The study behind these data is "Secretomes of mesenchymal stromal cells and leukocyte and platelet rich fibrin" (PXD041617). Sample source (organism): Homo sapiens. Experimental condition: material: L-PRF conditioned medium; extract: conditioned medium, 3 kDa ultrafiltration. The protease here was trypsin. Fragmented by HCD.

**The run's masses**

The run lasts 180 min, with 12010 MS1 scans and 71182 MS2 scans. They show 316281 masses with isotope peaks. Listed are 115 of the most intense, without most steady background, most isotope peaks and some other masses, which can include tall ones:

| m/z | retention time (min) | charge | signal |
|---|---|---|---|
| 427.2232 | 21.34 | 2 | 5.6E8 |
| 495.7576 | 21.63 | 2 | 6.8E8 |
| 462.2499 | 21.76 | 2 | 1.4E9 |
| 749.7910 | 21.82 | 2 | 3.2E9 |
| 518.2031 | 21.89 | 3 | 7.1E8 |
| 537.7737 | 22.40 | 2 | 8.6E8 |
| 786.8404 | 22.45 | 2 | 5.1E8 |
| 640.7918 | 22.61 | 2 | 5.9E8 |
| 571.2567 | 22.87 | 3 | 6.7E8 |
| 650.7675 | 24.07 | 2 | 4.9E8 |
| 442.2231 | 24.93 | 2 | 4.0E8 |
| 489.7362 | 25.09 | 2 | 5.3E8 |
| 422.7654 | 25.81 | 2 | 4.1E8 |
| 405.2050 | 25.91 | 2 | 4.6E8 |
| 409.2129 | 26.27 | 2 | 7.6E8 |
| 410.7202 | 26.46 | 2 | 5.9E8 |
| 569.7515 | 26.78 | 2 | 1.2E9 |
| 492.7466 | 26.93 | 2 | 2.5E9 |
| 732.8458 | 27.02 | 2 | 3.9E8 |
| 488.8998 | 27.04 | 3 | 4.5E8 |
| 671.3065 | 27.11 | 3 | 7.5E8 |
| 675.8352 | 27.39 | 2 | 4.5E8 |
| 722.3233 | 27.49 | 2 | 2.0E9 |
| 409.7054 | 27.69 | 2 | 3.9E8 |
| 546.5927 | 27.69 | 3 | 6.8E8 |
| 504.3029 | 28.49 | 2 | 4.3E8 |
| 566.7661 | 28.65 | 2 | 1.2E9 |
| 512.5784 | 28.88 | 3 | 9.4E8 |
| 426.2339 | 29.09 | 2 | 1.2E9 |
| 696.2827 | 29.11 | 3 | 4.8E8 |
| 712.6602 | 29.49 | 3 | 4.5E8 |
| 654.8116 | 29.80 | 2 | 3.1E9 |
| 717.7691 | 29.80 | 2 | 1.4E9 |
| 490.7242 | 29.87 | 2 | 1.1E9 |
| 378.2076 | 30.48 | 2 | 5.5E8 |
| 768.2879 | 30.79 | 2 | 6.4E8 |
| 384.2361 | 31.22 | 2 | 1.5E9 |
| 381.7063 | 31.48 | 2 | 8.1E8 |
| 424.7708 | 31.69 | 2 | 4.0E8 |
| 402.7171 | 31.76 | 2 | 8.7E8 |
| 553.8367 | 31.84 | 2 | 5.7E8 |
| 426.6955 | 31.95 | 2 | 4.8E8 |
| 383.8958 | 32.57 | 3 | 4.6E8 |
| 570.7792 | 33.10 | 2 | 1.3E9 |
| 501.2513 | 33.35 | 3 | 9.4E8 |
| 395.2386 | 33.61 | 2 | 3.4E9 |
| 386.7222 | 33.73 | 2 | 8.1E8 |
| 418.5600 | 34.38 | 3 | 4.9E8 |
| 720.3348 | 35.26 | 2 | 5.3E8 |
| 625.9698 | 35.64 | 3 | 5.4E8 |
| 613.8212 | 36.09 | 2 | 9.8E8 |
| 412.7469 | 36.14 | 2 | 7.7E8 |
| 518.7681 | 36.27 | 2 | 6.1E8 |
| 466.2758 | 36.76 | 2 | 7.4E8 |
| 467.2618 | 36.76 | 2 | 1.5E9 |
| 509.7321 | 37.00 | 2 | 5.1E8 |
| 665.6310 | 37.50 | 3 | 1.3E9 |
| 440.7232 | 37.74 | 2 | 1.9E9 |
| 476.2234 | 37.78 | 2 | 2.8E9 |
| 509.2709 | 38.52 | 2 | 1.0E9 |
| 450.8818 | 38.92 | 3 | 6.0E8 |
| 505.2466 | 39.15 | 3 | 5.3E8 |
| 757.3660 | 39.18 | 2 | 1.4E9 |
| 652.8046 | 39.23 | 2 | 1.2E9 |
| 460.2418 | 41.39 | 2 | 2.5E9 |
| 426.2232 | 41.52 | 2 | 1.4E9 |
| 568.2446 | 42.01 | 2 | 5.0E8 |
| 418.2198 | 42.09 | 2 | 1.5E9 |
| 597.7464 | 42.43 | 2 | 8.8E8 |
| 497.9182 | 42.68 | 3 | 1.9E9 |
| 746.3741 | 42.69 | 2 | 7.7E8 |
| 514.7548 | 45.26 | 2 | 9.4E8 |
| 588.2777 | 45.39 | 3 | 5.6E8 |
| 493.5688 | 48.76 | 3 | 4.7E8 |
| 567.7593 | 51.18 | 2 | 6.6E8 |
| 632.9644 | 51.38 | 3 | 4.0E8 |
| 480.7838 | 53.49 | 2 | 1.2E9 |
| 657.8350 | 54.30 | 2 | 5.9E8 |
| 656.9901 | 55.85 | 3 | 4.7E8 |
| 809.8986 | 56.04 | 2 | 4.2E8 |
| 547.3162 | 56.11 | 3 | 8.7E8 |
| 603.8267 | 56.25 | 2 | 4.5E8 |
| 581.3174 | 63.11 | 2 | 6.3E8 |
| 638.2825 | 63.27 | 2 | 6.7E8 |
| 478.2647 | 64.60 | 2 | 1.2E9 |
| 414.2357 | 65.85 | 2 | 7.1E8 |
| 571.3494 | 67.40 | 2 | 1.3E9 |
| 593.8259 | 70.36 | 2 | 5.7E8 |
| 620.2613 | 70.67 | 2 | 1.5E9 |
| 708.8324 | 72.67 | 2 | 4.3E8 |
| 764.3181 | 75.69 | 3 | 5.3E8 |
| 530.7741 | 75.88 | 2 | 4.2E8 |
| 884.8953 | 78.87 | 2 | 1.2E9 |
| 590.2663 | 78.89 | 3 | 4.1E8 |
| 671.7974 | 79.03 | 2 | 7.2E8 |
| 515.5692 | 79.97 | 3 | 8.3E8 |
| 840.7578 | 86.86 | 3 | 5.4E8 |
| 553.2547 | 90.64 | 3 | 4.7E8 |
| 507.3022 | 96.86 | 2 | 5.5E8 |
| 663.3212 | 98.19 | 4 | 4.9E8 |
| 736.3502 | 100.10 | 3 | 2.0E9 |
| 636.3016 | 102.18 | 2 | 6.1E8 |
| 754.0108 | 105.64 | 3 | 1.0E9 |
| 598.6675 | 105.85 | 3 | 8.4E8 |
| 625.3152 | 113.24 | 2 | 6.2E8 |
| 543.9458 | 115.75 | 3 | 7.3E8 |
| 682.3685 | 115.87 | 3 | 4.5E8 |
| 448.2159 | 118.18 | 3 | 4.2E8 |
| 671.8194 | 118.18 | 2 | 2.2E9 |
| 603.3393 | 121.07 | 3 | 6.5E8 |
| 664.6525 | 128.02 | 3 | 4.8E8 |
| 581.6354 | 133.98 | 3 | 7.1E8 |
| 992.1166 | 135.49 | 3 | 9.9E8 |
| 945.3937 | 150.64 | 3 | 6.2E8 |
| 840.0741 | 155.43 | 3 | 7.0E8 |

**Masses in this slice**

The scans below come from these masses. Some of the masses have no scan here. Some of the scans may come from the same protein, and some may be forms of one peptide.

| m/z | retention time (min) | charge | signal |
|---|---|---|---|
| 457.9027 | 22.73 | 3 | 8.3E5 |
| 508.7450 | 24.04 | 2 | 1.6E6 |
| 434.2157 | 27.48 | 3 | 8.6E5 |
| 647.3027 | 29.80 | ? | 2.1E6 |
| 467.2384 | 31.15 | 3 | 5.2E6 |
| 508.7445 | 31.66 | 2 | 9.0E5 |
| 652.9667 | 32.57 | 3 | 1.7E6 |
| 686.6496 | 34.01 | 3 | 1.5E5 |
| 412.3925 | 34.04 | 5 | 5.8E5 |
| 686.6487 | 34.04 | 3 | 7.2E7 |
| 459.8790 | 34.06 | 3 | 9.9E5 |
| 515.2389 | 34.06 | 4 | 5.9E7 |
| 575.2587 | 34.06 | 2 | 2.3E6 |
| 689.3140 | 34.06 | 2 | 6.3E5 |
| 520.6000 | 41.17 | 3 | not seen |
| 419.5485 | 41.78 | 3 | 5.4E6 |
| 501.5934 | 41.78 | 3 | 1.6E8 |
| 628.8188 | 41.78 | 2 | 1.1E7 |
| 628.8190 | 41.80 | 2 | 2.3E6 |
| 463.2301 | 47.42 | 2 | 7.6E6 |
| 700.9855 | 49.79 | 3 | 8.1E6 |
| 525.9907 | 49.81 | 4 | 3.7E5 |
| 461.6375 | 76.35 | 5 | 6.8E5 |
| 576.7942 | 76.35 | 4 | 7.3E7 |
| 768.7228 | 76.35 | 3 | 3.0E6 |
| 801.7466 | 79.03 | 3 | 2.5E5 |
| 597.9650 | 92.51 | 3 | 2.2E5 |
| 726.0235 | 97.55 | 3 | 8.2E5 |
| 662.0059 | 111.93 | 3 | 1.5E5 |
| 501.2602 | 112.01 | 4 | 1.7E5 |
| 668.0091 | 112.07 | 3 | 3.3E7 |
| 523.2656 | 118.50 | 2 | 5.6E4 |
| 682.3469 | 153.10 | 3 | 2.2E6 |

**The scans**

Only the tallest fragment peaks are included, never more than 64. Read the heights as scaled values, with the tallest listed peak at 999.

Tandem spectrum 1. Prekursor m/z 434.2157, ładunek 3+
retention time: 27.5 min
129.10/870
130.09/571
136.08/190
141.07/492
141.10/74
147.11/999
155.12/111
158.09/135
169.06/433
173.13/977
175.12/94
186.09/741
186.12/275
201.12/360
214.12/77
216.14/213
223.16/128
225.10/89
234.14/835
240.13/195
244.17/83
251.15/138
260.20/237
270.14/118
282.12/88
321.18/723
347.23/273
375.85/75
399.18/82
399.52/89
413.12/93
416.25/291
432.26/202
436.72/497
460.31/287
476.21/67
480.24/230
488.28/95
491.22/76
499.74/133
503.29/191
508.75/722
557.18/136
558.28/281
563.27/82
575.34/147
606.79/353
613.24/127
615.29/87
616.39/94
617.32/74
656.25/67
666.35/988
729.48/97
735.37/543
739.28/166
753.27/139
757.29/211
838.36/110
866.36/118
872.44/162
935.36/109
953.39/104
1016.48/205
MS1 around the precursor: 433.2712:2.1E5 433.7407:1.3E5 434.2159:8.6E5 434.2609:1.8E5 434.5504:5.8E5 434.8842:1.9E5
Peak labels: 147.11 is y1 | 260.20 is y2 | 347.23 is y3 | 460.31 is y4 | 575.34 is y5 | 735.37 is y6 | 872.44 is y7 | 436.72 is y7^2 | 480.24 is y8^2 | 1016.48 is y9 | 508.75 is y9^2 | 558.28 is y10^2 | 186.09 is b2 | 129.10 is y1-18 | 130.09 is y1-17 | 499.74 is y9-18^2 | 606.79 is y11-17^2 | 169.06 is b2-17 | 158.09 is a2 | 173.13 is internal LS-28 | 186.12 is internal NV-28 | 201.12 is internal LS | 214.12 is internal NV | 225.10 is internal SH | 282.12 is internal GSH | 413.12 is internal HC[Carbamidomethyl]D
Possible identities:
- ANVGSHC[Carbamidomethyl]DLSLK - confident, 99%

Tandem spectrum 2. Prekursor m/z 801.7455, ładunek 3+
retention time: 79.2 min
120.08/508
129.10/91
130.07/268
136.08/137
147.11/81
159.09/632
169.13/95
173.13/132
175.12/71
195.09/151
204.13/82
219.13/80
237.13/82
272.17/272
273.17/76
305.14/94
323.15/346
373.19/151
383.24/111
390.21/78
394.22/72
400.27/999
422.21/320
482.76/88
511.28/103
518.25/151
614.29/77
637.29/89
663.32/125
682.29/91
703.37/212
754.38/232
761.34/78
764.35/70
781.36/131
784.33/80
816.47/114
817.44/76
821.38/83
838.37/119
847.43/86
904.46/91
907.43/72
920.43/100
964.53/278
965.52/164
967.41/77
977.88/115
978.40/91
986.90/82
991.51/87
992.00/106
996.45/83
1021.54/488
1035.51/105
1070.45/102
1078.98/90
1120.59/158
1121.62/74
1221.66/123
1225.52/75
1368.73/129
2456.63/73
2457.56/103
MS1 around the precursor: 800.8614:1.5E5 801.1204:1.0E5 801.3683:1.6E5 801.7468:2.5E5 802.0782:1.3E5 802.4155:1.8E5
Peak labels: 383.24 is y3 | 754.38 is y8 | 964.53 is y10 | 482.76 is y10^2 | 1021.54 is y11 | 511.28 is y11^2 | 1120.59 is y12 | 1221.66 is y13 | 1368.73 is y14 | 991.51 is y20^2 | 323.15 is b3 | 422.21 is b4 | 663.32 is b7 | 907.43 is b9 | 1035.51 is b10 | 518.25 is b10^2 | 219.13 is y4-17^2 | 305.14 is b3-18 | 394.22 is a4 | 373.19 is internal PFQ | 614.29 is internal PGSPFQ | 120.08 is imm. F
Possible identities:
- GQHVPGSPFQFTVGPLGEGGAHKV - probable, 90%

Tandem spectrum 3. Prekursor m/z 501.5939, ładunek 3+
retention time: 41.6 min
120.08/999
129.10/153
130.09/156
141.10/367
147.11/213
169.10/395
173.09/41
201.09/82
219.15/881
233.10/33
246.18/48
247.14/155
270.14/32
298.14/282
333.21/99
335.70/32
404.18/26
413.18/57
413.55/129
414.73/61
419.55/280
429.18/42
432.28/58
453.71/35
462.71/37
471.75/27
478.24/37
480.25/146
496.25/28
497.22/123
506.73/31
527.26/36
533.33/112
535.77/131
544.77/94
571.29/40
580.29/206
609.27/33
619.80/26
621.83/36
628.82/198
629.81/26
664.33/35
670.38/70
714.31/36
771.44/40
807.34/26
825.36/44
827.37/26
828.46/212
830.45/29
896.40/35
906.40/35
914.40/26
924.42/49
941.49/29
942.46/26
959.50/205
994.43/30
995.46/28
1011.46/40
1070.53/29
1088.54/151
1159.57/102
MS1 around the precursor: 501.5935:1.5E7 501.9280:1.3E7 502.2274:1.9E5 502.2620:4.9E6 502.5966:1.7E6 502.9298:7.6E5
Peak labels: 147.11 is y1 | 246.18 is y2 | 333.21 is y3 | 432.28 is y4 | 533.33 is y5 | 670.38 is y6 | 335.70 is y6^2 | 771.44 is y7 | 828.46 is y8 | 414.73 is y8^2 | 959.50 is y9 | 480.25 is y9^2 | 1088.54 is y10 | 544.77 is y10^2 | 1159.57 is y11 | 580.29 is y11^2 | 628.82 is y12^2 | 419.55 is y12^3 | 247.14 is b2 | 129.10 is y1-18 | 130.09 is y1-17 | 941.49 is y9-18 | 1070.53 is y10-18 | 535.77 is y10-18^2 | 571.29 is y11-18^2 | 219.15 is a2 | 141.10 is internal PA-28 | 169.10 is internal PA | 173.09 is internal AE-28 | 201.09 is internal AE | 298.14 is internal PAE | 429.18 is internal PAEM | 120.08 is imm. F
Possible identities:
- FVPAEMGTHTVSVK - confident, 99%

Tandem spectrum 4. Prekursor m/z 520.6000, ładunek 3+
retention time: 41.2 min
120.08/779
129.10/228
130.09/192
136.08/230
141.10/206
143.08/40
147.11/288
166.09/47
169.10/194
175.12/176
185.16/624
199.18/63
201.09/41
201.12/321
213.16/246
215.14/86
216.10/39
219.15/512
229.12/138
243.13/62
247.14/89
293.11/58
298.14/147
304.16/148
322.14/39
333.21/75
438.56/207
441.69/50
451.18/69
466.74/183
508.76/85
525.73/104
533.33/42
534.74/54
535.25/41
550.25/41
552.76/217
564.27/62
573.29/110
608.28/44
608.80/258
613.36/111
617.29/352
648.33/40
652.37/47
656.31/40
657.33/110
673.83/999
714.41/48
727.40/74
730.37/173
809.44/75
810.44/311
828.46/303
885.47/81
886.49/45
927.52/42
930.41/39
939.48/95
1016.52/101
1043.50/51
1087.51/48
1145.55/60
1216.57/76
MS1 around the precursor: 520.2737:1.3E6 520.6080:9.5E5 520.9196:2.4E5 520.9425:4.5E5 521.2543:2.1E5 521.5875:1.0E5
Compared with scan 3, the neutral mass is about 57.02 Da heavier. The peaks in common include scan 3's b2, y1, y3 and y5. Shifted by that mass, divided by the ion's charge: scan 3's y6 to 727.40, y7 to 828.46, y8 to 885.47, y9 to 1016.52, y9^2 to 508.76.
Peak labels: 147.11 is y1 | 333.21 is y3 | 533.33 is y5 | 727.40 is y6 | 828.46 is y7 | 885.47 is y8 | 1016.52 is y9 | 508.76 is y9^2 | 1145.55 is y10 | 573.29 is y10^2 | 608.80 is y11^2 | 657.33 is y12^2 | 438.56 is y12^3 | 247.14 is b2 | 129.10 is y1-18 | 130.09 is y1-17 | 810.44 is y7-18 | 564.27 is y10-18^2 | 648.33 is y12-18^2 | 219.15 is a2 | 298.14 is internal PAE | 120.08 is imm. F
Possible identities:
- FVPAEMGTH[Carbamidomethyl]TVSVK - probable, 85%
- FVPAEM[Carbamidomethyl]GTHTVSVK - unlikely, 5%
Same sequence; the site is what is uncertain.

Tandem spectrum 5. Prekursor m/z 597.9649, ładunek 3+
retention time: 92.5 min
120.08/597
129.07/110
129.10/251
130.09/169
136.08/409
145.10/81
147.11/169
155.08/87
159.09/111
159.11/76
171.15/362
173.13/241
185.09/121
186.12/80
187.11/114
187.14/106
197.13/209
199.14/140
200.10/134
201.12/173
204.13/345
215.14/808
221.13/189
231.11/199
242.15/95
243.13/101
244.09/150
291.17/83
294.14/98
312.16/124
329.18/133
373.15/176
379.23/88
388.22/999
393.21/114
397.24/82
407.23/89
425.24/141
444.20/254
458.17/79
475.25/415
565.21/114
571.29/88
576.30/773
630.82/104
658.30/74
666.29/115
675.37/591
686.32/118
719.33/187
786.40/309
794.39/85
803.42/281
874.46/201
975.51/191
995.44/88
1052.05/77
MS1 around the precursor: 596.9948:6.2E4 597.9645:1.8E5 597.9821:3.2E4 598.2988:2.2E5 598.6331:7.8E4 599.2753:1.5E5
Peak labels: 147.11 is y1 | 204.13 is y2 | 291.17 is y3 | 388.22 is y4 | 475.25 is y5 | 576.30 is y6 | 675.37 is y7 | 803.42 is y8 | 874.46 is y9 | 975.51 is y10 | 243.13 is b2 | 129.10 is y1-18 | 130.09 is y1-17 | 186.12 is y2-18 | 187.11 is y2-17 | 329.18 is y7-18^2 | 786.40 is y8-17 | 393.21 is y8-18^2 | 312.16 is b3-18 | 425.24 is b4-18 | 215.14 is a2 | 173.13 is internal IS-28 | 185.09 is internal SP | 201.12 is internal IS | 242.15 is internal IQ | 244.09 is internal QD
Possible identities:
- EISIQDMTAQVTSPSGK - confident, 99%

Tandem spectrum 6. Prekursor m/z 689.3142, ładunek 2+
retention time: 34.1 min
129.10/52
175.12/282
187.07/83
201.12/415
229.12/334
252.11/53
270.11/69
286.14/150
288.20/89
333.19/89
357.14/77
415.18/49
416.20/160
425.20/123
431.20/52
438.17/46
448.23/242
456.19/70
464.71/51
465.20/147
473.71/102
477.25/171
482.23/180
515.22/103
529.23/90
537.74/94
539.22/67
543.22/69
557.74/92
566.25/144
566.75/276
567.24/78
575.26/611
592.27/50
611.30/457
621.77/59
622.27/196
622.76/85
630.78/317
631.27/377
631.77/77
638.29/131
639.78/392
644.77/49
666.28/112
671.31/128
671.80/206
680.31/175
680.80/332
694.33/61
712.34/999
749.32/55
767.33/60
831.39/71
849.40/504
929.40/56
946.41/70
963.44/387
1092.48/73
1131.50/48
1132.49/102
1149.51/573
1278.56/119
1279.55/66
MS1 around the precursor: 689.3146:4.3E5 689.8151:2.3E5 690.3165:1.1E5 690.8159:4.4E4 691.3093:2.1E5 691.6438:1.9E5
Peak labels: 175.12 is y1 | 288.20 is y2 | 448.23 is y3 | 611.30 is y4 | 712.34 is y5 | 849.40 is y6 | 425.20 is y6^2 | 963.44 is y7 | 482.23 is y7^2 | 1092.48 is y8 | 1149.51 is y9 | 575.26 is y9^2 | 1278.56 is y10 | 639.78 is y10^2 | 229.12 is b2 | 286.14 is b3 | 415.18 is b4 | 529.23 is b5 | 666.28 is b6 | 767.33 is b7 | 431.20 is y3-17 | 694.33 is y5-18 | 831.39 is y6-18 | 416.20 is y6-18^2 | 946.41 is y7-17 | 473.71 is y7-17^2 | 537.74 is y8-18^2 | 1131.50 is y9-18 | 1132.49 is y9-17 | 566.25 is y9-18^2 | 566.75 is y9-17^2 | 630.78 is y10-18^2 | 631.27 is y10-17^2 | 749.32 is b7-18 | 201.12 is a2 | 638.29 is a6 | 680.31 is prec-18^2 | 680.80 is prec-17^2 | 187.07 is internal EG | 252.11 is internal NH | 438.17 is internal GENH
Possible identities:
- VEGENHTYC[Carbamidomethyl]IR - confident, 99%

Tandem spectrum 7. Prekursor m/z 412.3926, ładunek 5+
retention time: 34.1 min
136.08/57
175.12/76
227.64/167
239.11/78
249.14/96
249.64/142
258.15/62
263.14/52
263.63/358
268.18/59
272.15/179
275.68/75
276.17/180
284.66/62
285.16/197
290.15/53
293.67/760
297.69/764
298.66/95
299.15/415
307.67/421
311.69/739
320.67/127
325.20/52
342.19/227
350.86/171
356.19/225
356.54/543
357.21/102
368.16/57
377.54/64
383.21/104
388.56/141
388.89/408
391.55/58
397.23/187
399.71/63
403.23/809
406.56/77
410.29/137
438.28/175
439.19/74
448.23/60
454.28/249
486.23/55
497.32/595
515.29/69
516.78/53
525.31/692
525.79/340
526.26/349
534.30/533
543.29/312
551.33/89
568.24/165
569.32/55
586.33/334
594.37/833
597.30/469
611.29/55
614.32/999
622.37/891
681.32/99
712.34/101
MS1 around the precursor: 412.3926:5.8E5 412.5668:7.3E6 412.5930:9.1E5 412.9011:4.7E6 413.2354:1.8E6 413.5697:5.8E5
Against scan 6, the neutral mass is about 680.31 Da heavier. The two peak together, so the shorter may have broken off the longer in the ion source. Shared peaks include that scan's y1, y3, y4 and y5.
Peak labels: 175.12 is y1 | 448.23 is y3 | 611.29 is y4 | 712.34 is y5 | 239.11 is b2 | 368.16 is b3 | 439.19 is b4 | 568.24 is b5 | 681.32 is b6 | 136.08 is imm. Y
Possible identities:
- THEAEIVEGENHTYC[Carbamidomethyl]IR - probable, 90%

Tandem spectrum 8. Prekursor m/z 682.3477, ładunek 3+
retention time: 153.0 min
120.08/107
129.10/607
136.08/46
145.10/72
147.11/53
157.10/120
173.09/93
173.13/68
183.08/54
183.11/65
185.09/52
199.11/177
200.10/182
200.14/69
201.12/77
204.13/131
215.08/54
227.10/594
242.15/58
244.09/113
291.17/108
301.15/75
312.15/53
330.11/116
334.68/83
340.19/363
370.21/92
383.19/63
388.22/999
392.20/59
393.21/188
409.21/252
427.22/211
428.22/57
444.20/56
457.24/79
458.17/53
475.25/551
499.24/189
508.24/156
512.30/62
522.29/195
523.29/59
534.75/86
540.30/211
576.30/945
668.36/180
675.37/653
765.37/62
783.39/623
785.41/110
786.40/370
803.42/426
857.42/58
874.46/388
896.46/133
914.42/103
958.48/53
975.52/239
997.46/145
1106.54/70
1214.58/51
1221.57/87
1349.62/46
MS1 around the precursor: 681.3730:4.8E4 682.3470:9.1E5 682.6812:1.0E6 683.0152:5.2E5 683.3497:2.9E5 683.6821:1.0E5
Peak labels: -
Possible identities: not identified

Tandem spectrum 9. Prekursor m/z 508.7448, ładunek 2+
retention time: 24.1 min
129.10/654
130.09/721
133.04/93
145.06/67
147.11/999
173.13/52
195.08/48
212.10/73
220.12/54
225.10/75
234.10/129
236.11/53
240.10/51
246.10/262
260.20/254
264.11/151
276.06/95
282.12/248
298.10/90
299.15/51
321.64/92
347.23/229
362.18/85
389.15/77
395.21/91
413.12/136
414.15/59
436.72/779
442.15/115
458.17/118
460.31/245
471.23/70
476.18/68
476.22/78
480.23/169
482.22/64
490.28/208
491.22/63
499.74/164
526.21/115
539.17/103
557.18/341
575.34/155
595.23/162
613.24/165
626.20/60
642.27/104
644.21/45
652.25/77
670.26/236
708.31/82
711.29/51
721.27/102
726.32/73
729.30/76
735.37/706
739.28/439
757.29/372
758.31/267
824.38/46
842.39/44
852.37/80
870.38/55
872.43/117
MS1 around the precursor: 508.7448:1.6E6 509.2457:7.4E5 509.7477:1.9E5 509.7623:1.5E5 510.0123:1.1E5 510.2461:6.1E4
Compared with scan 1, this peptide measures about 284.15 Da lighter. Recurring here: that scan's y2, y3, y4, y5, y6, y7, y7^2 and y8^2.
Peak labels: 147.11 is y1 | 260.20 is y2 | 347.23 is y3 | 460.31 is y4 | 575.34 is y5 | 735.37 is y6 | 872.43 is y7 | 436.72 is y7^2 | 480.23 is y8^2 | 145.06 is b2 | 282.12 is b3 | 442.15 is b4 | 557.18 is b5 | 670.26 is b6 | 757.29 is b7 | 870.38 is b8 | 129.10 is y1-18 | 130.09 is y1-17 | 471.23 is y8-18^2 | 264.11 is b3-18 | 539.17 is b5-18 | 652.25 is b6-18 | 739.28 is b7-18 | 414.15 is a4 | 642.27 is a6 | 729.30 is a7 | 842.39 is a8 | 499.74 is prec-18^2 | 225.10 is internal SH | 276.06 is internal C[Carbamidomethyl]D | 298.10 is internal HC[Carbamidomethyl] | 389.15 is internal C[Carbamidomethyl]DL | 413.12 is internal HC[Carbamidomethyl]D | 476.18 is internal C[Carbamidomethyl]DLS | 526.21 is internal HC[Carbamidomethyl]DL | 133.04 is imm. C(cam)
Possible identities:
- GSHC[Carbamidomethyl]DLSLK - confident, 99%

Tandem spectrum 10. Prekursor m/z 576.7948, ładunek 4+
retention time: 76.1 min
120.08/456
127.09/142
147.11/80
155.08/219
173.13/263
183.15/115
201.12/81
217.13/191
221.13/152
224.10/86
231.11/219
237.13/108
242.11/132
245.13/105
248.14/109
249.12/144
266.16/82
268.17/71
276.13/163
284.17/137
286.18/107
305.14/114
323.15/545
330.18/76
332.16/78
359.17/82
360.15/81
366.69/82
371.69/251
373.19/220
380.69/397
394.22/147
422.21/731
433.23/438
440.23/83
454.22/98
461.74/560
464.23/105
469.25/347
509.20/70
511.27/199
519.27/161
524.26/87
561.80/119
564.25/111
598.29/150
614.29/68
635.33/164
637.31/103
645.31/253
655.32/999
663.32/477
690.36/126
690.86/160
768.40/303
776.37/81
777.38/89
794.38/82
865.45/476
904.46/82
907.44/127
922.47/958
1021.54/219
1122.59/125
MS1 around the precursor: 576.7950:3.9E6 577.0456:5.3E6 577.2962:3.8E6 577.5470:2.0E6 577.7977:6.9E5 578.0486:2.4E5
Compared with scan 2, this peptide measures about 99.06 Da lighter. Recurring here: that scan's b3, b4, b7 and b9. Shifted by that mass, divided by the ion's charge: that scan's y3 to 284.17 (y2 here), y8 to 655.32 (y7 here), y10 to 865.45 (y9 here), y10^2 to 433.23 (y9^2 here), y11 to 922.47 (y10 here).
Peak labels: 147.11 is y1 | 284.17 is y2 | 469.25 is y5 | 598.29 is y6 | 655.32 is y7 | 768.40 is y8 | 865.45 is y9 | 433.23 is y9^2 | 922.47 is y10 | 461.74 is y10^2 | 1021.54 is y11 | 511.27 is y11^2 | 1122.59 is y12 | 561.80 is y12^2 | 635.33 is y13^2 | 323.15 is b3 | 422.21 is b4 | 519.27 is b5 | 663.32 is b7 | 332.16 is b7^2 | 380.69 is b8^2 | 907.44 is b9 | 454.22 is b9^2 | 266.16 is y2-18 | 394.22 is y4-18 | 637.31 is y7-18 | 904.46 is y10-18 | 690.36 is y14-18^2 | 305.14 is b3-18 | 645.31 is b7-18 | 371.69 is b8-18^2 | 127.09 is internal PG-28 | 155.08 is internal PG | 173.13 is internal TV-28 | 201.12 is internal TV | 217.13 is internal PF-28 | 221.13 is internal FT-28 | 224.10 is internal PGS-18 | 231.11 is internal FT-18 | 237.13 is internal HV | 242.11 is internal PGS | 245.13 is internal PF | 248.14 is internal FQ-28 | 249.12 is internal FT | 268.17 is internal GPL | 276.13 is internal FQ | 373.19 is internal PFQ | 614.29 is internal PGSPFQ | 120.08 is imm. F | 690.86 is y14-18^2+i
Possible identities:
- GQHVPGSPFQFTVGPLGEGGAHK - confident, 99%

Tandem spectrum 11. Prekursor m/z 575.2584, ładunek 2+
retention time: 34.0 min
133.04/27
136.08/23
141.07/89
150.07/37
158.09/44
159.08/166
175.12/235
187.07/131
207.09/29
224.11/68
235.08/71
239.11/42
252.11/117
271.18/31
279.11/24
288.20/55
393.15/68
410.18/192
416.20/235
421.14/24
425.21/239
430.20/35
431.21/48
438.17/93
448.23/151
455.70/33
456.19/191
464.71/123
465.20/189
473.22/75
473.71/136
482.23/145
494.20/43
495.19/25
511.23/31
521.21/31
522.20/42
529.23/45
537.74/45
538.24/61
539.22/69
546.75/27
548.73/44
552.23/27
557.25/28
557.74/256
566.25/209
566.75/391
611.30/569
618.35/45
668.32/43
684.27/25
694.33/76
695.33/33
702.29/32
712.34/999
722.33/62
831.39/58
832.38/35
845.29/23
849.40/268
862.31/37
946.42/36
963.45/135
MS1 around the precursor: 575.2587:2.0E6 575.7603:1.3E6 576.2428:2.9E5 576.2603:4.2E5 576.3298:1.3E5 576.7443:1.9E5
Against scan 6, the neutral mass is about 228.11 Da lighter. The two peak together, so the shorter may have broken off the longer in the ion source. The peaks in common include that scan's y2, y3, y4, y5, y6, y6^2, y7 and y7^2. Shifted by that mass: that scan's b4 to 187.07 (b2 here), b6 to 438.17 (b4 here), b7 to 539.22 (b5 here).
Peak labels: 175.12 is y1 | 288.20 is y2 | 448.23 is y3 | 611.30 is y4 | 712.34 is y5 | 849.40 is y6 | 425.21 is y6^2 | 963.45 is y7 | 482.23 is y7^2 | 546.75 is y8^2 | 187.07 is b2 | 438.17 is b4 | 539.22 is b5 | 702.29 is b6 | 862.31 is b7 | 158.09 is y1-17 | 271.18 is y2-17 | 431.21 is y3-17 | 694.33 is y5-18 | 831.39 is y6-18 | 832.38 is y6-17 | 416.20 is y6-18^2 | 946.42 is y7-17 | 473.22 is y7-18^2 | 473.71 is y7-17^2 | 537.74 is y8-18^2 | 538.24 is y8-17^2 | 521.21 is b5-18 | 522.20 is b5-17 | 684.27 is b6-18 | 845.29 is b7-17 | 159.08 is a2 | 410.18 is a4 | 511.23 is a5 | 566.25 is prec-18^2 | 566.75 is prec-17^2 | 224.11 is internal NH-28 | 239.11 is internal HT | 252.11 is internal NH | 133.04 is imm. C(cam) | 136.08 is imm. Y
Possible identities:
- GENHTYC[Carbamidomethyl]IR - confident, 99%

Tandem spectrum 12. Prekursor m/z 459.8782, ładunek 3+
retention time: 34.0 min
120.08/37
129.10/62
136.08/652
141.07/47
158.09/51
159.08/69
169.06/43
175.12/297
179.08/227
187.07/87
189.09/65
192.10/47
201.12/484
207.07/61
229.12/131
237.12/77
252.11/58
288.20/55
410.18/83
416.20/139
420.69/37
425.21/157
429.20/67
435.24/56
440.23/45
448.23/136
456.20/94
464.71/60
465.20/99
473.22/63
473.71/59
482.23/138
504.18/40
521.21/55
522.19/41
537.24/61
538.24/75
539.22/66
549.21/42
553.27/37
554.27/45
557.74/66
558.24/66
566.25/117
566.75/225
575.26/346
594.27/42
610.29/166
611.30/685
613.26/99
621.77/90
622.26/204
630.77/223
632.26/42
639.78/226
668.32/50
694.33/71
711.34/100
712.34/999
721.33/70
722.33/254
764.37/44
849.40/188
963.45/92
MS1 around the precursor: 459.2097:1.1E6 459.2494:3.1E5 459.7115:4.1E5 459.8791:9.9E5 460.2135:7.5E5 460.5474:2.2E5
The same neutral mass as scan 6, in a different charge state and at about the same time. The peaks in common include that scan's y4, y5, y6, y6^2, y7, y7^2, y9^2 and y10^2.
Peak labels: 175.12 is y1 | 288.20 is y2 | 448.23 is y3 | 611.30 is y4 | 712.34 is y5 | 849.40 is y6 | 425.21 is y6^2 | 963.45 is y7 | 482.23 is y7^2 | 575.26 is y9^2 | 639.78 is y10^2 | 229.12 is b2 | 158.09 is y1-17 | 594.27 is y4-17 | 694.33 is y5-18 | 416.20 is y6-18^2 | 473.22 is y7-18^2 | 473.71 is y7-17^2 | 566.25 is y9-18^2 | 566.75 is y9-17^2 | 630.77 is y10-18^2 | 201.12 is a2 | 159.08 is internal EG-28 | 169.06 is internal EG-18 | 187.07 is internal EG | 252.11 is internal NH | 136.08 is imm. Y
Possible identities:
- VEGENHTYC[Carbamidomethyl]IR - confident, 99%

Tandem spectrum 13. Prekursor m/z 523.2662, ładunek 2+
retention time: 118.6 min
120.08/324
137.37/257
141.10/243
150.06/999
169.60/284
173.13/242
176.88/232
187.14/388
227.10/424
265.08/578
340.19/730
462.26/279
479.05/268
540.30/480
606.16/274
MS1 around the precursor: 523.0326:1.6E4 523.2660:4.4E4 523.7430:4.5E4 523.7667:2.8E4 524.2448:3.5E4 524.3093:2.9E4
Peak labels: 150.06 is y1 | 265.08 is y2 | 340.19 is b3 | 540.30 is b5 | 227.10 is internal PE
Possible identities:
- IPEISIQDM - confident, 99%

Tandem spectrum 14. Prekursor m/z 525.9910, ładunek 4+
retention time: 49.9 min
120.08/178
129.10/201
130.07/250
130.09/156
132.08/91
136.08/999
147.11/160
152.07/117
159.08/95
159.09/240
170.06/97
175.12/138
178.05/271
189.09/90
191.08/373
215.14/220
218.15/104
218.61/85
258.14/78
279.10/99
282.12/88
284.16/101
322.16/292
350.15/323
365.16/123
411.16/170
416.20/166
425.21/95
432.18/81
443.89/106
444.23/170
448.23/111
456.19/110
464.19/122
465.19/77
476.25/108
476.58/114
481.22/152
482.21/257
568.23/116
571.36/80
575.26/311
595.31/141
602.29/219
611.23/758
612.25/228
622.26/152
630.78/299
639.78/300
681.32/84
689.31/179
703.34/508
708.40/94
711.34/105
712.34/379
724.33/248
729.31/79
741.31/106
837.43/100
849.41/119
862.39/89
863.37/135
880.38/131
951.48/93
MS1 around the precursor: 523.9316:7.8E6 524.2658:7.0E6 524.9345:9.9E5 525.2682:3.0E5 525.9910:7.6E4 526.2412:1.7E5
Compared with scan 7, this peptide measures about 43.01 Da heavier. Recurring here: scan 7's y1, y3 and y5. Moved by the same mass: scan 7's b2 to 282.12, b3 to 411.16, b4 to 482.21, b5 to 611.23, b6 to 724.33.
Peak labels: 175.12 is y1 | 448.23 is y3 | 712.34 is y5 | 849.41 is y6 | 425.21 is y6^2 | 575.26 is y9^2 | 639.78 is y10^2 | 689.31 is y11^2 | 282.12 is b2 | 411.16 is b3 | 482.21 is b4 | 611.23 is b5 | 724.33 is b6 | 416.20 is y6-18^2 | 630.78 is y10-18^2 | 464.19 is b4-18 | 136.08 is imm. Y
Possible identities:
- [Carbamyl]-THEAEIVEGENHTYC[Carbamidomethyl]IR - probable, 85%

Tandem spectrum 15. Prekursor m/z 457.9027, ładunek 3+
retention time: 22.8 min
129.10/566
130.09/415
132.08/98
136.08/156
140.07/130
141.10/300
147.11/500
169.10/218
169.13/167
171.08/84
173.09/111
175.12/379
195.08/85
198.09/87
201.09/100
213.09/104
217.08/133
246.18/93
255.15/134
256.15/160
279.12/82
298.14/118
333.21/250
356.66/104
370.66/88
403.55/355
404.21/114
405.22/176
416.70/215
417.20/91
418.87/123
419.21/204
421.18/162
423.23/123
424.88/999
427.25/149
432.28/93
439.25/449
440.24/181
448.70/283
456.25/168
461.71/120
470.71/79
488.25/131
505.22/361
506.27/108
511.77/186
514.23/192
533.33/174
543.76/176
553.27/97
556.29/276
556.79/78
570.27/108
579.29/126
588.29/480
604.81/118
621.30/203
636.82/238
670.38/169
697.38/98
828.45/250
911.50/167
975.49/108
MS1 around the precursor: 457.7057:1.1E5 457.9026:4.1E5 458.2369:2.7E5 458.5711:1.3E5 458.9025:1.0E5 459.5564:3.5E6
Against scan 3, the neutral mass is about 131.07 Da lighter. The peaks in common include that scan's y1, y2, y3, y4, y5, y6 and y8.
Peak labels: 147.11 is y1 | 246.18 is y2 | 333.21 is y3 | 432.28 is y4 | 533.33 is y5 | 670.38 is y6 | 828.45 is y8 | 975.49 is y9 | 488.25 is y9^2 | 588.29 is y11^2 | 636.82 is y12^2 | 424.88 is y12^3 | 470.71 is b9^2 | 129.10 is y1-18 | 130.09 is y1-17 | 911.50 is y9-64 | 456.25 is y9-64^2 | 543.76 is y10-18^2 | 556.29 is y11-64^2 | 579.29 is y11-18^2 | 604.81 is y12-64^2 | 461.71 is b9-18^2 | 169.13 is a2 | 298.14 is internal PAE
Possible identities:
- VPAEM[Oxidation]GTHTVSVK - confident, 99%

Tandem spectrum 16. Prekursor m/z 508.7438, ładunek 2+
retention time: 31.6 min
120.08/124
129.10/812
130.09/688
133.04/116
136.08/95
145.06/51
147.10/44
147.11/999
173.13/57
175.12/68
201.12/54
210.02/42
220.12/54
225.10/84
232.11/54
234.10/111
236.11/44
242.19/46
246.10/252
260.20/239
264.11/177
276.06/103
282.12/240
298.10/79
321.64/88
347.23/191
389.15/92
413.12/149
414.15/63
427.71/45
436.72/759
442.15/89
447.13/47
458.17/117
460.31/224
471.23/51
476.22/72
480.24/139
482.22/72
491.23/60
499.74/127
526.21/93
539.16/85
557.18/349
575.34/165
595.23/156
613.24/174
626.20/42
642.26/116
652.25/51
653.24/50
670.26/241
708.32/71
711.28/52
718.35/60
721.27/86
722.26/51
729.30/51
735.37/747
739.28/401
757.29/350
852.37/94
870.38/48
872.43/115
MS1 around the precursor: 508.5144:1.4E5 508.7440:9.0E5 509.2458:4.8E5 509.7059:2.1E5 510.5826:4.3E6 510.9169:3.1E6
Same precursor as scan 9, but 8 min later. Shared peaks include scan 9's y2, y3, y4, y5, y6, y7, y7^2 and y8^2.
Peak labels: 147.11 is y1 | 260.20 is y2 | 347.23 is y3 | 460.31 is y4 | 575.34 is y5 | 735.37 is y6 | 872.43 is y7 | 436.72 is y7^2 | 480.24 is y8^2 | 145.06 is b2 | 282.12 is b3 | 442.15 is b4 | 557.18 is b5 | 670.26 is b6 | 757.29 is b7 | 870.38 is b8 | 129.10 is y1-18 | 130.09 is y1-17 | 242.19 is y2-18 | 427.71 is y7-18^2 | 471.23 is y8-18^2 | 264.11 is b3-18 | 539.16 is b5-18 | 652.25 is b6-18 | 739.28 is b7-18 | 852.37 is b8-18 | 642.26 is a6 | 729.30 is a7 | 499.74 is prec-18^2 | 173.13 is internal LS-28 | 201.12 is internal LS | 225.10 is internal SH | 276.06 is internal C[Carbamidomethyl]D | 298.10 is internal HC[Carbamidomethyl] | 389.15 is internal C[Carbamidomethyl]DL | 413.12 is internal HC[Carbamidomethyl]D | 526.21 is internal HC[Carbamidomethyl]DL | 133.04 is imm. C(cam)
Possible identities:
- GSHC[Carbamidomethyl]DLSLK - confident, 99%

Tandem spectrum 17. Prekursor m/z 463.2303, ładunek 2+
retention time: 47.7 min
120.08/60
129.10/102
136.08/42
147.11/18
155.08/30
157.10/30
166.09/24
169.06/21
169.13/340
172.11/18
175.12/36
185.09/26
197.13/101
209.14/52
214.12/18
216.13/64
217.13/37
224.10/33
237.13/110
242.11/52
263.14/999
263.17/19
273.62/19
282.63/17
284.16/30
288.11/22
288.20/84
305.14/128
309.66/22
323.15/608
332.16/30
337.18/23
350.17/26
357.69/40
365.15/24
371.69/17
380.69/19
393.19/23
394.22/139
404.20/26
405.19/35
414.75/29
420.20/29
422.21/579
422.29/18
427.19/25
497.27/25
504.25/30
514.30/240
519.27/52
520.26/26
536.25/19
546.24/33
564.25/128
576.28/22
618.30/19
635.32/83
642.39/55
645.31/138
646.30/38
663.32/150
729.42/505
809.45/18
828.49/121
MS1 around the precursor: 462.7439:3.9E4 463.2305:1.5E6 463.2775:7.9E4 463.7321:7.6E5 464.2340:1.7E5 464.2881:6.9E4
Compared with scan 10, the neutral mass is about 1378.70 Da lighter. The peaks in common include that scan's b3, b4, b5, b7, b7^2 and b8^2.
Peak labels: 166.09 is y1 | 263.14 is y2 | 350.17 is y3 | 504.25 is y5 | 323.15 is b3 | 422.21 is b4 | 519.27 is b5 | 576.28 is b6 | 663.32 is b7 | 332.16 is b7^2 | 380.69 is b8^2 | 169.06 is b2-17 | 305.14 is b3-18 | 404.20 is b4-18 | 405.19 is b4-17 | 645.31 is b7-18 | 371.69 is b8-18^2 | 394.22 is a4 | 635.32 is a7 | 155.08 is internal PG | 157.10 is internal SP-28 | 169.13 is internal VP-28 | 185.09 is internal SP | 197.13 is internal VP | 209.14 is internal HV-28 | 224.10 is internal PGS-18 | 237.13 is internal HV | 242.11 is internal PGS | 120.08 is imm. F
Possible identities:
- GQHVPGSPF - confident, 99%

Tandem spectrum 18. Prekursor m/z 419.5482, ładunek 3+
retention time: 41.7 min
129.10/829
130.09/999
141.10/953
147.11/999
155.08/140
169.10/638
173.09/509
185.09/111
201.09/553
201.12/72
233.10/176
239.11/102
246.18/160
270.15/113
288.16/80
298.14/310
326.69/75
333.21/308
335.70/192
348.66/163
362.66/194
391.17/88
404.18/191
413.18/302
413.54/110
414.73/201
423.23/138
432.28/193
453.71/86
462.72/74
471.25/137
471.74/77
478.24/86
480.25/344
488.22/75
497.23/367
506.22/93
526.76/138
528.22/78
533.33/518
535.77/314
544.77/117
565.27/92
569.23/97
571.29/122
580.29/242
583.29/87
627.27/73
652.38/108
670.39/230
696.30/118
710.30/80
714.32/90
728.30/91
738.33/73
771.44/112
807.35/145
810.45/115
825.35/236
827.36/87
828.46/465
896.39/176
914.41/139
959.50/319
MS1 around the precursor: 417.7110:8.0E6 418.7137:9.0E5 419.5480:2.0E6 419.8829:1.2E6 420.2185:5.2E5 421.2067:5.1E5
Compared with scan 3, this peptide measures about 246.14 Da lighter. The two peak together, so the shorter may have broken off the longer in the ion source. Shared peaks include that scan's y6^2, y7, y8, y8^2, y9, y9^2, y10^2 and y11^2.
Peak labels: 147.11 is y1 | 246.18 is y2 | 333.21 is y3 | 432.28 is y4 | 533.33 is y5 | 670.39 is y6 | 335.70 is y6^2 | 771.44 is y7 | 828.46 is y8 | 414.73 is y8^2 | 959.50 is y9 | 480.25 is y9^2 | 544.77 is y10^2 | 580.29 is y11^2 | 169.10 is b2 | 298.14 is b3 | 362.66 is b7^2 | 825.35 is b8 | 413.18 is b8^2 | 462.72 is b9^2 | 129.10 is y1-18 | 130.09 is y1-17 | 652.38 is y6-18 | 326.69 is y6-18^2 | 810.45 is y8-18 | 471.25 is y9-18^2 | 471.74 is y9-17^2 | 535.77 is y10-18^2 | 571.29 is y11-18^2 | 569.23 is b6-18 | 807.35 is b8-18 | 404.18 is b8-18^2 | 453.71 is b9-18^2 | 497.23 is b10-18^2 | 141.10 is a2 | 270.15 is a3 | 413.54 is prec-18^3 | 173.09 is internal AE-28 | 201.09 is internal AE | 201.12 is internal TV | 239.11 is internal TH | 288.16 is internal TVS
Possible identities:
- PAEMGTHTVSVK - confident, 99%

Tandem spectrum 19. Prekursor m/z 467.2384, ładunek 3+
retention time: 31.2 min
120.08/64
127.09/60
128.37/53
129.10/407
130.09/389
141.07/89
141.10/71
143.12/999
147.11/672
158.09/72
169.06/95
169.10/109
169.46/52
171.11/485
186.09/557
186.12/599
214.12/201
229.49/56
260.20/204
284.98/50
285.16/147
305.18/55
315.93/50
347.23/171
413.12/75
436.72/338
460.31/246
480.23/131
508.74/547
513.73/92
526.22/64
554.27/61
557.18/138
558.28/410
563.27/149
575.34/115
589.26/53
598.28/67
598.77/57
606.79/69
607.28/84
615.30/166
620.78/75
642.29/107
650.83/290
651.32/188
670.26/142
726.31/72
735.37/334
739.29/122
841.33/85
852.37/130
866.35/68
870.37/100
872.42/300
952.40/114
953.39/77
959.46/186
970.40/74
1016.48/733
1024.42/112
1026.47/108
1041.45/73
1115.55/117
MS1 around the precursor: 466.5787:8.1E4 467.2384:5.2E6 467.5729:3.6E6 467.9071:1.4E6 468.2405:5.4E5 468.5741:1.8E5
Against scan 1, the neutral mass is about 99.07 Da heavier. Shared peaks include that scan's y5, y6, y7, y7^2, y8^2, y9, y9^2 and y10^2. Moved by the same mass: scan 1's b2 to 285.16 (b3 here).
Peak labels: 147.11 is y1 | 260.20 is y2 | 347.23 is y3 | 460.31 is y4 | 575.34 is y5 | 735.37 is y6 | 872.42 is y7 | 436.72 is y7^2 | 959.46 is y8 | 480.23 is y8^2 | 1016.48 is y9 | 508.74 is y9^2 | 1115.55 is y10 | 558.28 is y10^2 | 615.30 is y11^2 | 650.83 is y12^2 | 171.11 is b2 | 285.16 is b3 | 129.10 is y1-18 | 130.09 is y1-17 | 606.79 is y11-17^2 | 143.12 is a2 | 158.09 is internal AN-28 | 186.09 is internal AN | 186.12 is internal NV-28 | 214.12 is internal NV | 413.12 is internal HC[Carbamidomethyl]D | 607.28 is y11-17^2+i
Possible identities:
- VANVGSHC[Carbamidomethyl]DLSLK - confident, 99%

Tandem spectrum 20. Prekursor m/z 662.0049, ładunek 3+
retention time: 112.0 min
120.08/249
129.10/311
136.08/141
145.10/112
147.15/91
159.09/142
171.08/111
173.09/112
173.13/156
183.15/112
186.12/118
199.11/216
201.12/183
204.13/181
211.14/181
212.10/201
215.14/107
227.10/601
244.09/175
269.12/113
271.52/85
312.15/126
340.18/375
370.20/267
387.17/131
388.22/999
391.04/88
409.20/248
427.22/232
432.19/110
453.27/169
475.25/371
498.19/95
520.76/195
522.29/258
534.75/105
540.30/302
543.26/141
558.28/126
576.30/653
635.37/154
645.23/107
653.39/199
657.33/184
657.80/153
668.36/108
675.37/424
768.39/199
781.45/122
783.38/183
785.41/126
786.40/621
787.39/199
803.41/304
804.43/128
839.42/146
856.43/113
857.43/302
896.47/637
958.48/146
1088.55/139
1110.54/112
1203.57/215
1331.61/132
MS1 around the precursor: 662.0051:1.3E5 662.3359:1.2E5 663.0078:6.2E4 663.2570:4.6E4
Relative to scan 5, this peptide measures about 192.12 Da heavier. Shared peaks include scan 5's y2, y4, y5, y6, y7 and y8.
Peak labels: 204.13 is y2 | 388.22 is y4 | 475.25 is y5 | 576.30 is y6 | 675.37 is y7 | 803.41 is y8 | 1088.55 is y11 | 1203.57 is y12 | 1331.61 is y13 | 211.14 is b2 | 340.18 is b3 | 453.27 is b4 | 540.30 is b5 | 653.39 is b6 | 781.45 is b7 | 896.47 is b8 | 1110.54 is b10 | 129.10 is y1-18 | 186.12 is y2-18 | 370.20 is y4-18 | 558.28 is y6-18 | 785.41 is y8-18 | 786.40 is y8-17 | 857.43 is y9-17 | 657.80 is y13-17^2 | 522.29 is b5-18 | 635.37 is b6-18 | 183.15 is a2 | 173.13 is internal IS-28 | 199.11 is internal PE-28 | 201.12 is internal IS | 227.10 is internal PE | 244.09 is internal QD | 427.22 is internal PEIS | 668.36 is internal PEISIQ
Possible identities:
- IPEISIQDMT[Dehydrated]AQVTSPSGK - likely, 80%

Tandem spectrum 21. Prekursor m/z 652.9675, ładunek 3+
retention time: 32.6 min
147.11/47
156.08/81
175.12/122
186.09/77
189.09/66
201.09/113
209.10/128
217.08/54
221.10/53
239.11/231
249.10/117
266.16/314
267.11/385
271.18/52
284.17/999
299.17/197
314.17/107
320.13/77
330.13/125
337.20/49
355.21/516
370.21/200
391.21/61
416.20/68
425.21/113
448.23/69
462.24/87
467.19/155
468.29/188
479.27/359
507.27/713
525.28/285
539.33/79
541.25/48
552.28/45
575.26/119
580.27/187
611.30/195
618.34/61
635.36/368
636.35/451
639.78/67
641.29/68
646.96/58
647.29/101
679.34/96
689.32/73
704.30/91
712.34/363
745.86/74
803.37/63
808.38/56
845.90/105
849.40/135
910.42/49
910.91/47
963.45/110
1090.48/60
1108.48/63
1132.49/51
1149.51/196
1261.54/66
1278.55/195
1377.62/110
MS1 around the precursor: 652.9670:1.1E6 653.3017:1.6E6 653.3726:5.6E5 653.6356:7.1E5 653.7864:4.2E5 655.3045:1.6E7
Relative to scan 7, the neutral mass is about 101.05 Da lighter. The peaks in common include scan 7's y1, y3, y4 and y5. Shifted by that mass: scan 7's b3 to 267.11 (b2 here), b5 to 467.19 (b4 here), b6 to 580.27 (b5 here).
Peak labels: 175.12 is y1 | 448.23 is y3 | 611.30 is y4 | 712.34 is y5 | 849.40 is y6 | 425.21 is y6^2 | 963.45 is y7 | 1149.51 is y9 | 575.26 is y9^2 | 1278.55 is y10 | 639.78 is y10^2 | 1377.62 is y11 | 689.32 is y11^2 | 745.86 is y12^2 | 845.90 is y14^2 | 910.42 is y15^2 | 267.11 is b2 | 467.19 is b4 | 580.27 is b5 | 679.34 is b6 | 808.38 is b7 | 1108.48 is b10 | 271.18 is y2-17 | 416.20 is y6-18^2 | 1132.49 is y9-17 | 249.10 is b2-18 | 320.13 is b3-18 | 1090.48 is b10-18 | 239.11 is a2 | 552.28 is a5 | 646.96 is prec-18^3 | 647.29 is prec-17^3 | 314.17 is internal AEI | 330.13 is internal EAE
Possible identities:
- HEAEIVEGENHTYC[Carbamidomethyl]IR - confident, 99%

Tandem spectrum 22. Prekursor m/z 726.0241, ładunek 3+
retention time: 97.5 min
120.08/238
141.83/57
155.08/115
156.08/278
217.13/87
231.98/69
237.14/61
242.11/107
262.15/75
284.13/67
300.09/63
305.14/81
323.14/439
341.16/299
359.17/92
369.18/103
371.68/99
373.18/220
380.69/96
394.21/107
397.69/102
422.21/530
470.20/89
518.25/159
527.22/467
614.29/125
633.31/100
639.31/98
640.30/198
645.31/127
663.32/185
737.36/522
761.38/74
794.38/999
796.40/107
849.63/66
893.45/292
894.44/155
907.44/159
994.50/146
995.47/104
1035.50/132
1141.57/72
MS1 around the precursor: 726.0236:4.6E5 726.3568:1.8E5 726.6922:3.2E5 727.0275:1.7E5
Against scan 10, the neutral mass is about 128.10 Da lighter. The peaks in common include that scan's b3, b4, b7, b8^2 and b9. Shifted by that mass: scan 10's y2 to 156.08 (y1 here), y5 to 341.16 (y4 here), y6 to 470.20 (y5 here), y7 to 527.22 (y6 here), y8 to 640.30 (y7 here).
Peak labels: 156.08 is y1 | 284.13 is y3 | 341.16 is y4 | 470.20 is y5 | 527.22 is y6 | 640.30 is y7 | 737.36 is y8 | 369.18 is y8^2 | 794.38 is y9 | 397.69 is y9^2 | 893.45 is y10 | 994.50 is y11 | 1141.57 is y12 | 323.14 is b3 | 422.21 is b4 | 663.32 is b7 | 380.69 is b8^2 | 907.44 is b9 | 1035.50 is b10 | 518.25 is b10^2 | 305.14 is b3-18 | 645.31 is b7-18 | 371.68 is b8-18^2 | 633.31 is b12-18^2 | 155.08 is internal PG | 237.14 is internal HV | 242.11 is internal PGS | 373.18 is internal PFQ | 614.29 is internal PGSPFQ | 120.08 is imm. F
Possible identities:
- GQHVPGSPFQFTVGPLGEGGAH - confident, 99%

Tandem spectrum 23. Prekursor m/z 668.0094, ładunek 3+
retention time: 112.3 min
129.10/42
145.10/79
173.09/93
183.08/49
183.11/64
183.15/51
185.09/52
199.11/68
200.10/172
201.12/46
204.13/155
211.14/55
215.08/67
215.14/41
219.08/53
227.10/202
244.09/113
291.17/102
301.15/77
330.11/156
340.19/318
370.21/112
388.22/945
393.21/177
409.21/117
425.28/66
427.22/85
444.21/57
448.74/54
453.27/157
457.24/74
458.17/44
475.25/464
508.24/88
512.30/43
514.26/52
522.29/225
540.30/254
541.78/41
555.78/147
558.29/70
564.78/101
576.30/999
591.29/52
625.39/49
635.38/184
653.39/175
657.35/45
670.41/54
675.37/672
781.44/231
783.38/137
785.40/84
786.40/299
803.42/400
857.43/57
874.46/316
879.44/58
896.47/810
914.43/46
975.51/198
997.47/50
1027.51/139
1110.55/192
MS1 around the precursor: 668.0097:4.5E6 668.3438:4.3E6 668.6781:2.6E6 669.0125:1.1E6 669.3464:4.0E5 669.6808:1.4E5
Relative to scan 5, the neutral mass is about 210.13 Da heavier. Recurring here: that scan's y3, y4, y5, y6, y7, y8, y9 and y10. Moved by the same mass: scan 5's b2 to 453.27 (b4 here).
Peak labels: 204.13 is y2 | 291.17 is y3 | 388.22 is y4 | 475.25 is y5 | 576.30 is y6 | 675.37 is y7 | 803.42 is y8 | 874.46 is y9 | 975.51 is y10 | 211.14 is b2 | 340.19 is b3 | 453.27 is b4 | 540.30 is b5 | 653.39 is b6 | 781.44 is b7 | 896.47 is b8 | 1027.51 is b9 | 129.10 is y1-18 | 370.21 is y4-18 | 457.24 is y5-18 | 558.29 is y6-18 | 786.40 is y8-17 | 393.21 is y8-18^2 | 857.43 is y9-17 | 522.29 is b5-18 | 635.38 is b6-18 | 879.44 is b8-17 | 1110.55 is b10-18 | 183.15 is a2 | 512.30 is a5 | 625.39 is a6 | 145.10 is internal TA-28 | 173.09 is internal TA | 183.11 is internal IS-18 | 185.09 is internal SP | 199.11 is internal PE-28 | 200.10 is internal AQ | 201.12 is internal IS | 227.10 is internal PE | 244.09 is internal QD | 301.15 is internal TAQ | 427.22 is internal PEIS | 444.21 is internal SIQD
Possible identities:
- IPEISIQDMTAQVTSPSGK - probable, 95%

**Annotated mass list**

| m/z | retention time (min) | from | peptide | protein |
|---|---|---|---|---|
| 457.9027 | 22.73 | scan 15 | VPAEM[Oxidation]GTHTVSVK | FLNA |
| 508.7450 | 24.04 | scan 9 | GSHC[Carbamidomethyl]DLSLK | FLNA |
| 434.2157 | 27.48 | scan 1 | ANVGSHC[Carbamidomethyl]DLSLK | FLNA |
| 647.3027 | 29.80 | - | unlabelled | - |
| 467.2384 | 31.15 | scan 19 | VANVGSHC[Carbamidomethyl]DLSLK | FLNA |
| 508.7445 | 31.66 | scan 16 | GSHC[Carbamidomethyl]DLSLK | FLNA |
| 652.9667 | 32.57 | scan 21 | HEAEIVEGENHTYC[Carbamidomethyl]IR | FLNA |
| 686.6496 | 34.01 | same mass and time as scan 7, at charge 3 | THEAEIVEGENHTYC[Carbamidomethyl]IR | FLNA |
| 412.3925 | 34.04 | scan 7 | THEAEIVEGENHTYC[Carbamidomethyl]IR | FLNA |
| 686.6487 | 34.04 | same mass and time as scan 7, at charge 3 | THEAEIVEGENHTYC[Carbamidomethyl]IR | FLNA |
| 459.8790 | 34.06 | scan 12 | VEGENHTYC[Carbamidomethyl]IR | FLNA |
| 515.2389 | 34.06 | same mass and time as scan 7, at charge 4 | THEAEIVEGENHTYC[Carbamidomethyl]IR | FLNA |
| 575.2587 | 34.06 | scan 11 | GENHTYC[Carbamidomethyl]IR | FLNA |
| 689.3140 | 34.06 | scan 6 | VEGENHTYC[Carbamidomethyl]IR | FLNA |
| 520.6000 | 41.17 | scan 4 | FVPAEMGTH[Carbamidomethyl]TVSVK (site uncertain) | FLNA |
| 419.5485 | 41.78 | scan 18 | PAEMGTHTVSVK | FLNA |
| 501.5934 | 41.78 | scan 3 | FVPAEMGTHTVSVK | FLNA |
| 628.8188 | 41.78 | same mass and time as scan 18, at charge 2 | PAEMGTHTVSVK | FLNA |
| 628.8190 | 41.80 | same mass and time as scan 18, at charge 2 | PAEMGTHTVSVK | FLNA |
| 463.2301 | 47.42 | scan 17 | GQHVPGSPF | FLNA (or a close relative) |
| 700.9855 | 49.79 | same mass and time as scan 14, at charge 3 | [Carbamyl]-THEAEIVEGENHTYC[Carbamidomethyl]IR | FLNA |
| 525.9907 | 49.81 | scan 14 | [Carbamyl]-THEAEIVEGENHTYC[Carbamidomethyl]IR | FLNA |
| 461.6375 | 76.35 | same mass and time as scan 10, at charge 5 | GQHVPGSPFQFTVGPLGEGGAHK | FLNA (or a close relative) |
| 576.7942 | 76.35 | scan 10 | GQHVPGSPFQFTVGPLGEGGAHK | FLNA (or a close relative) |
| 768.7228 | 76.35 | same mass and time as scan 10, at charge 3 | GQHVPGSPFQFTVGPLGEGGAHK | FLNA (or a close relative) |
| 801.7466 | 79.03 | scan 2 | GQHVPGSPFQFTVGPLGEGGAHKV | FLNA (or a close relative) |
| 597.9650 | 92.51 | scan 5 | EISIQDMTAQVTSPSGK | FLNA |
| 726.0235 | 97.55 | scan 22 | GQHVPGSPFQFTVGPLGEGGAH | FLNA (or a close relative) |
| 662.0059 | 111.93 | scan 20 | IPEISIQDMT[Dehydrated]AQVTSPSGK (uncertain) | FLNA, if the peptide is right |
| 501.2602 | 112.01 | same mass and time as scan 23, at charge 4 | IPEISIQDMTAQVTSPSGK | FLNA |
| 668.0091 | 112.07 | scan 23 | IPEISIQDMTAQVTSPSGK | FLNA |
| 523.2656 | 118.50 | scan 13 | IPEISIQDM | FLNA |
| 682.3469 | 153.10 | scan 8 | unlabelled | - |

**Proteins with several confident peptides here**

- Scans 1, 2, 3, 4, 5, 6, 7, 9, 10, 11, 12, 13, 14, 15, 16, 17, 18, 19, 21, 22 and 23: 17 peptides of Filamin-A (FLNA, P21333). These scans cover residues 2153-2215 and 2218-2241 of its 2647 residues. 4 of the peptides could also come from a close relative. Scan 20 may belong here too.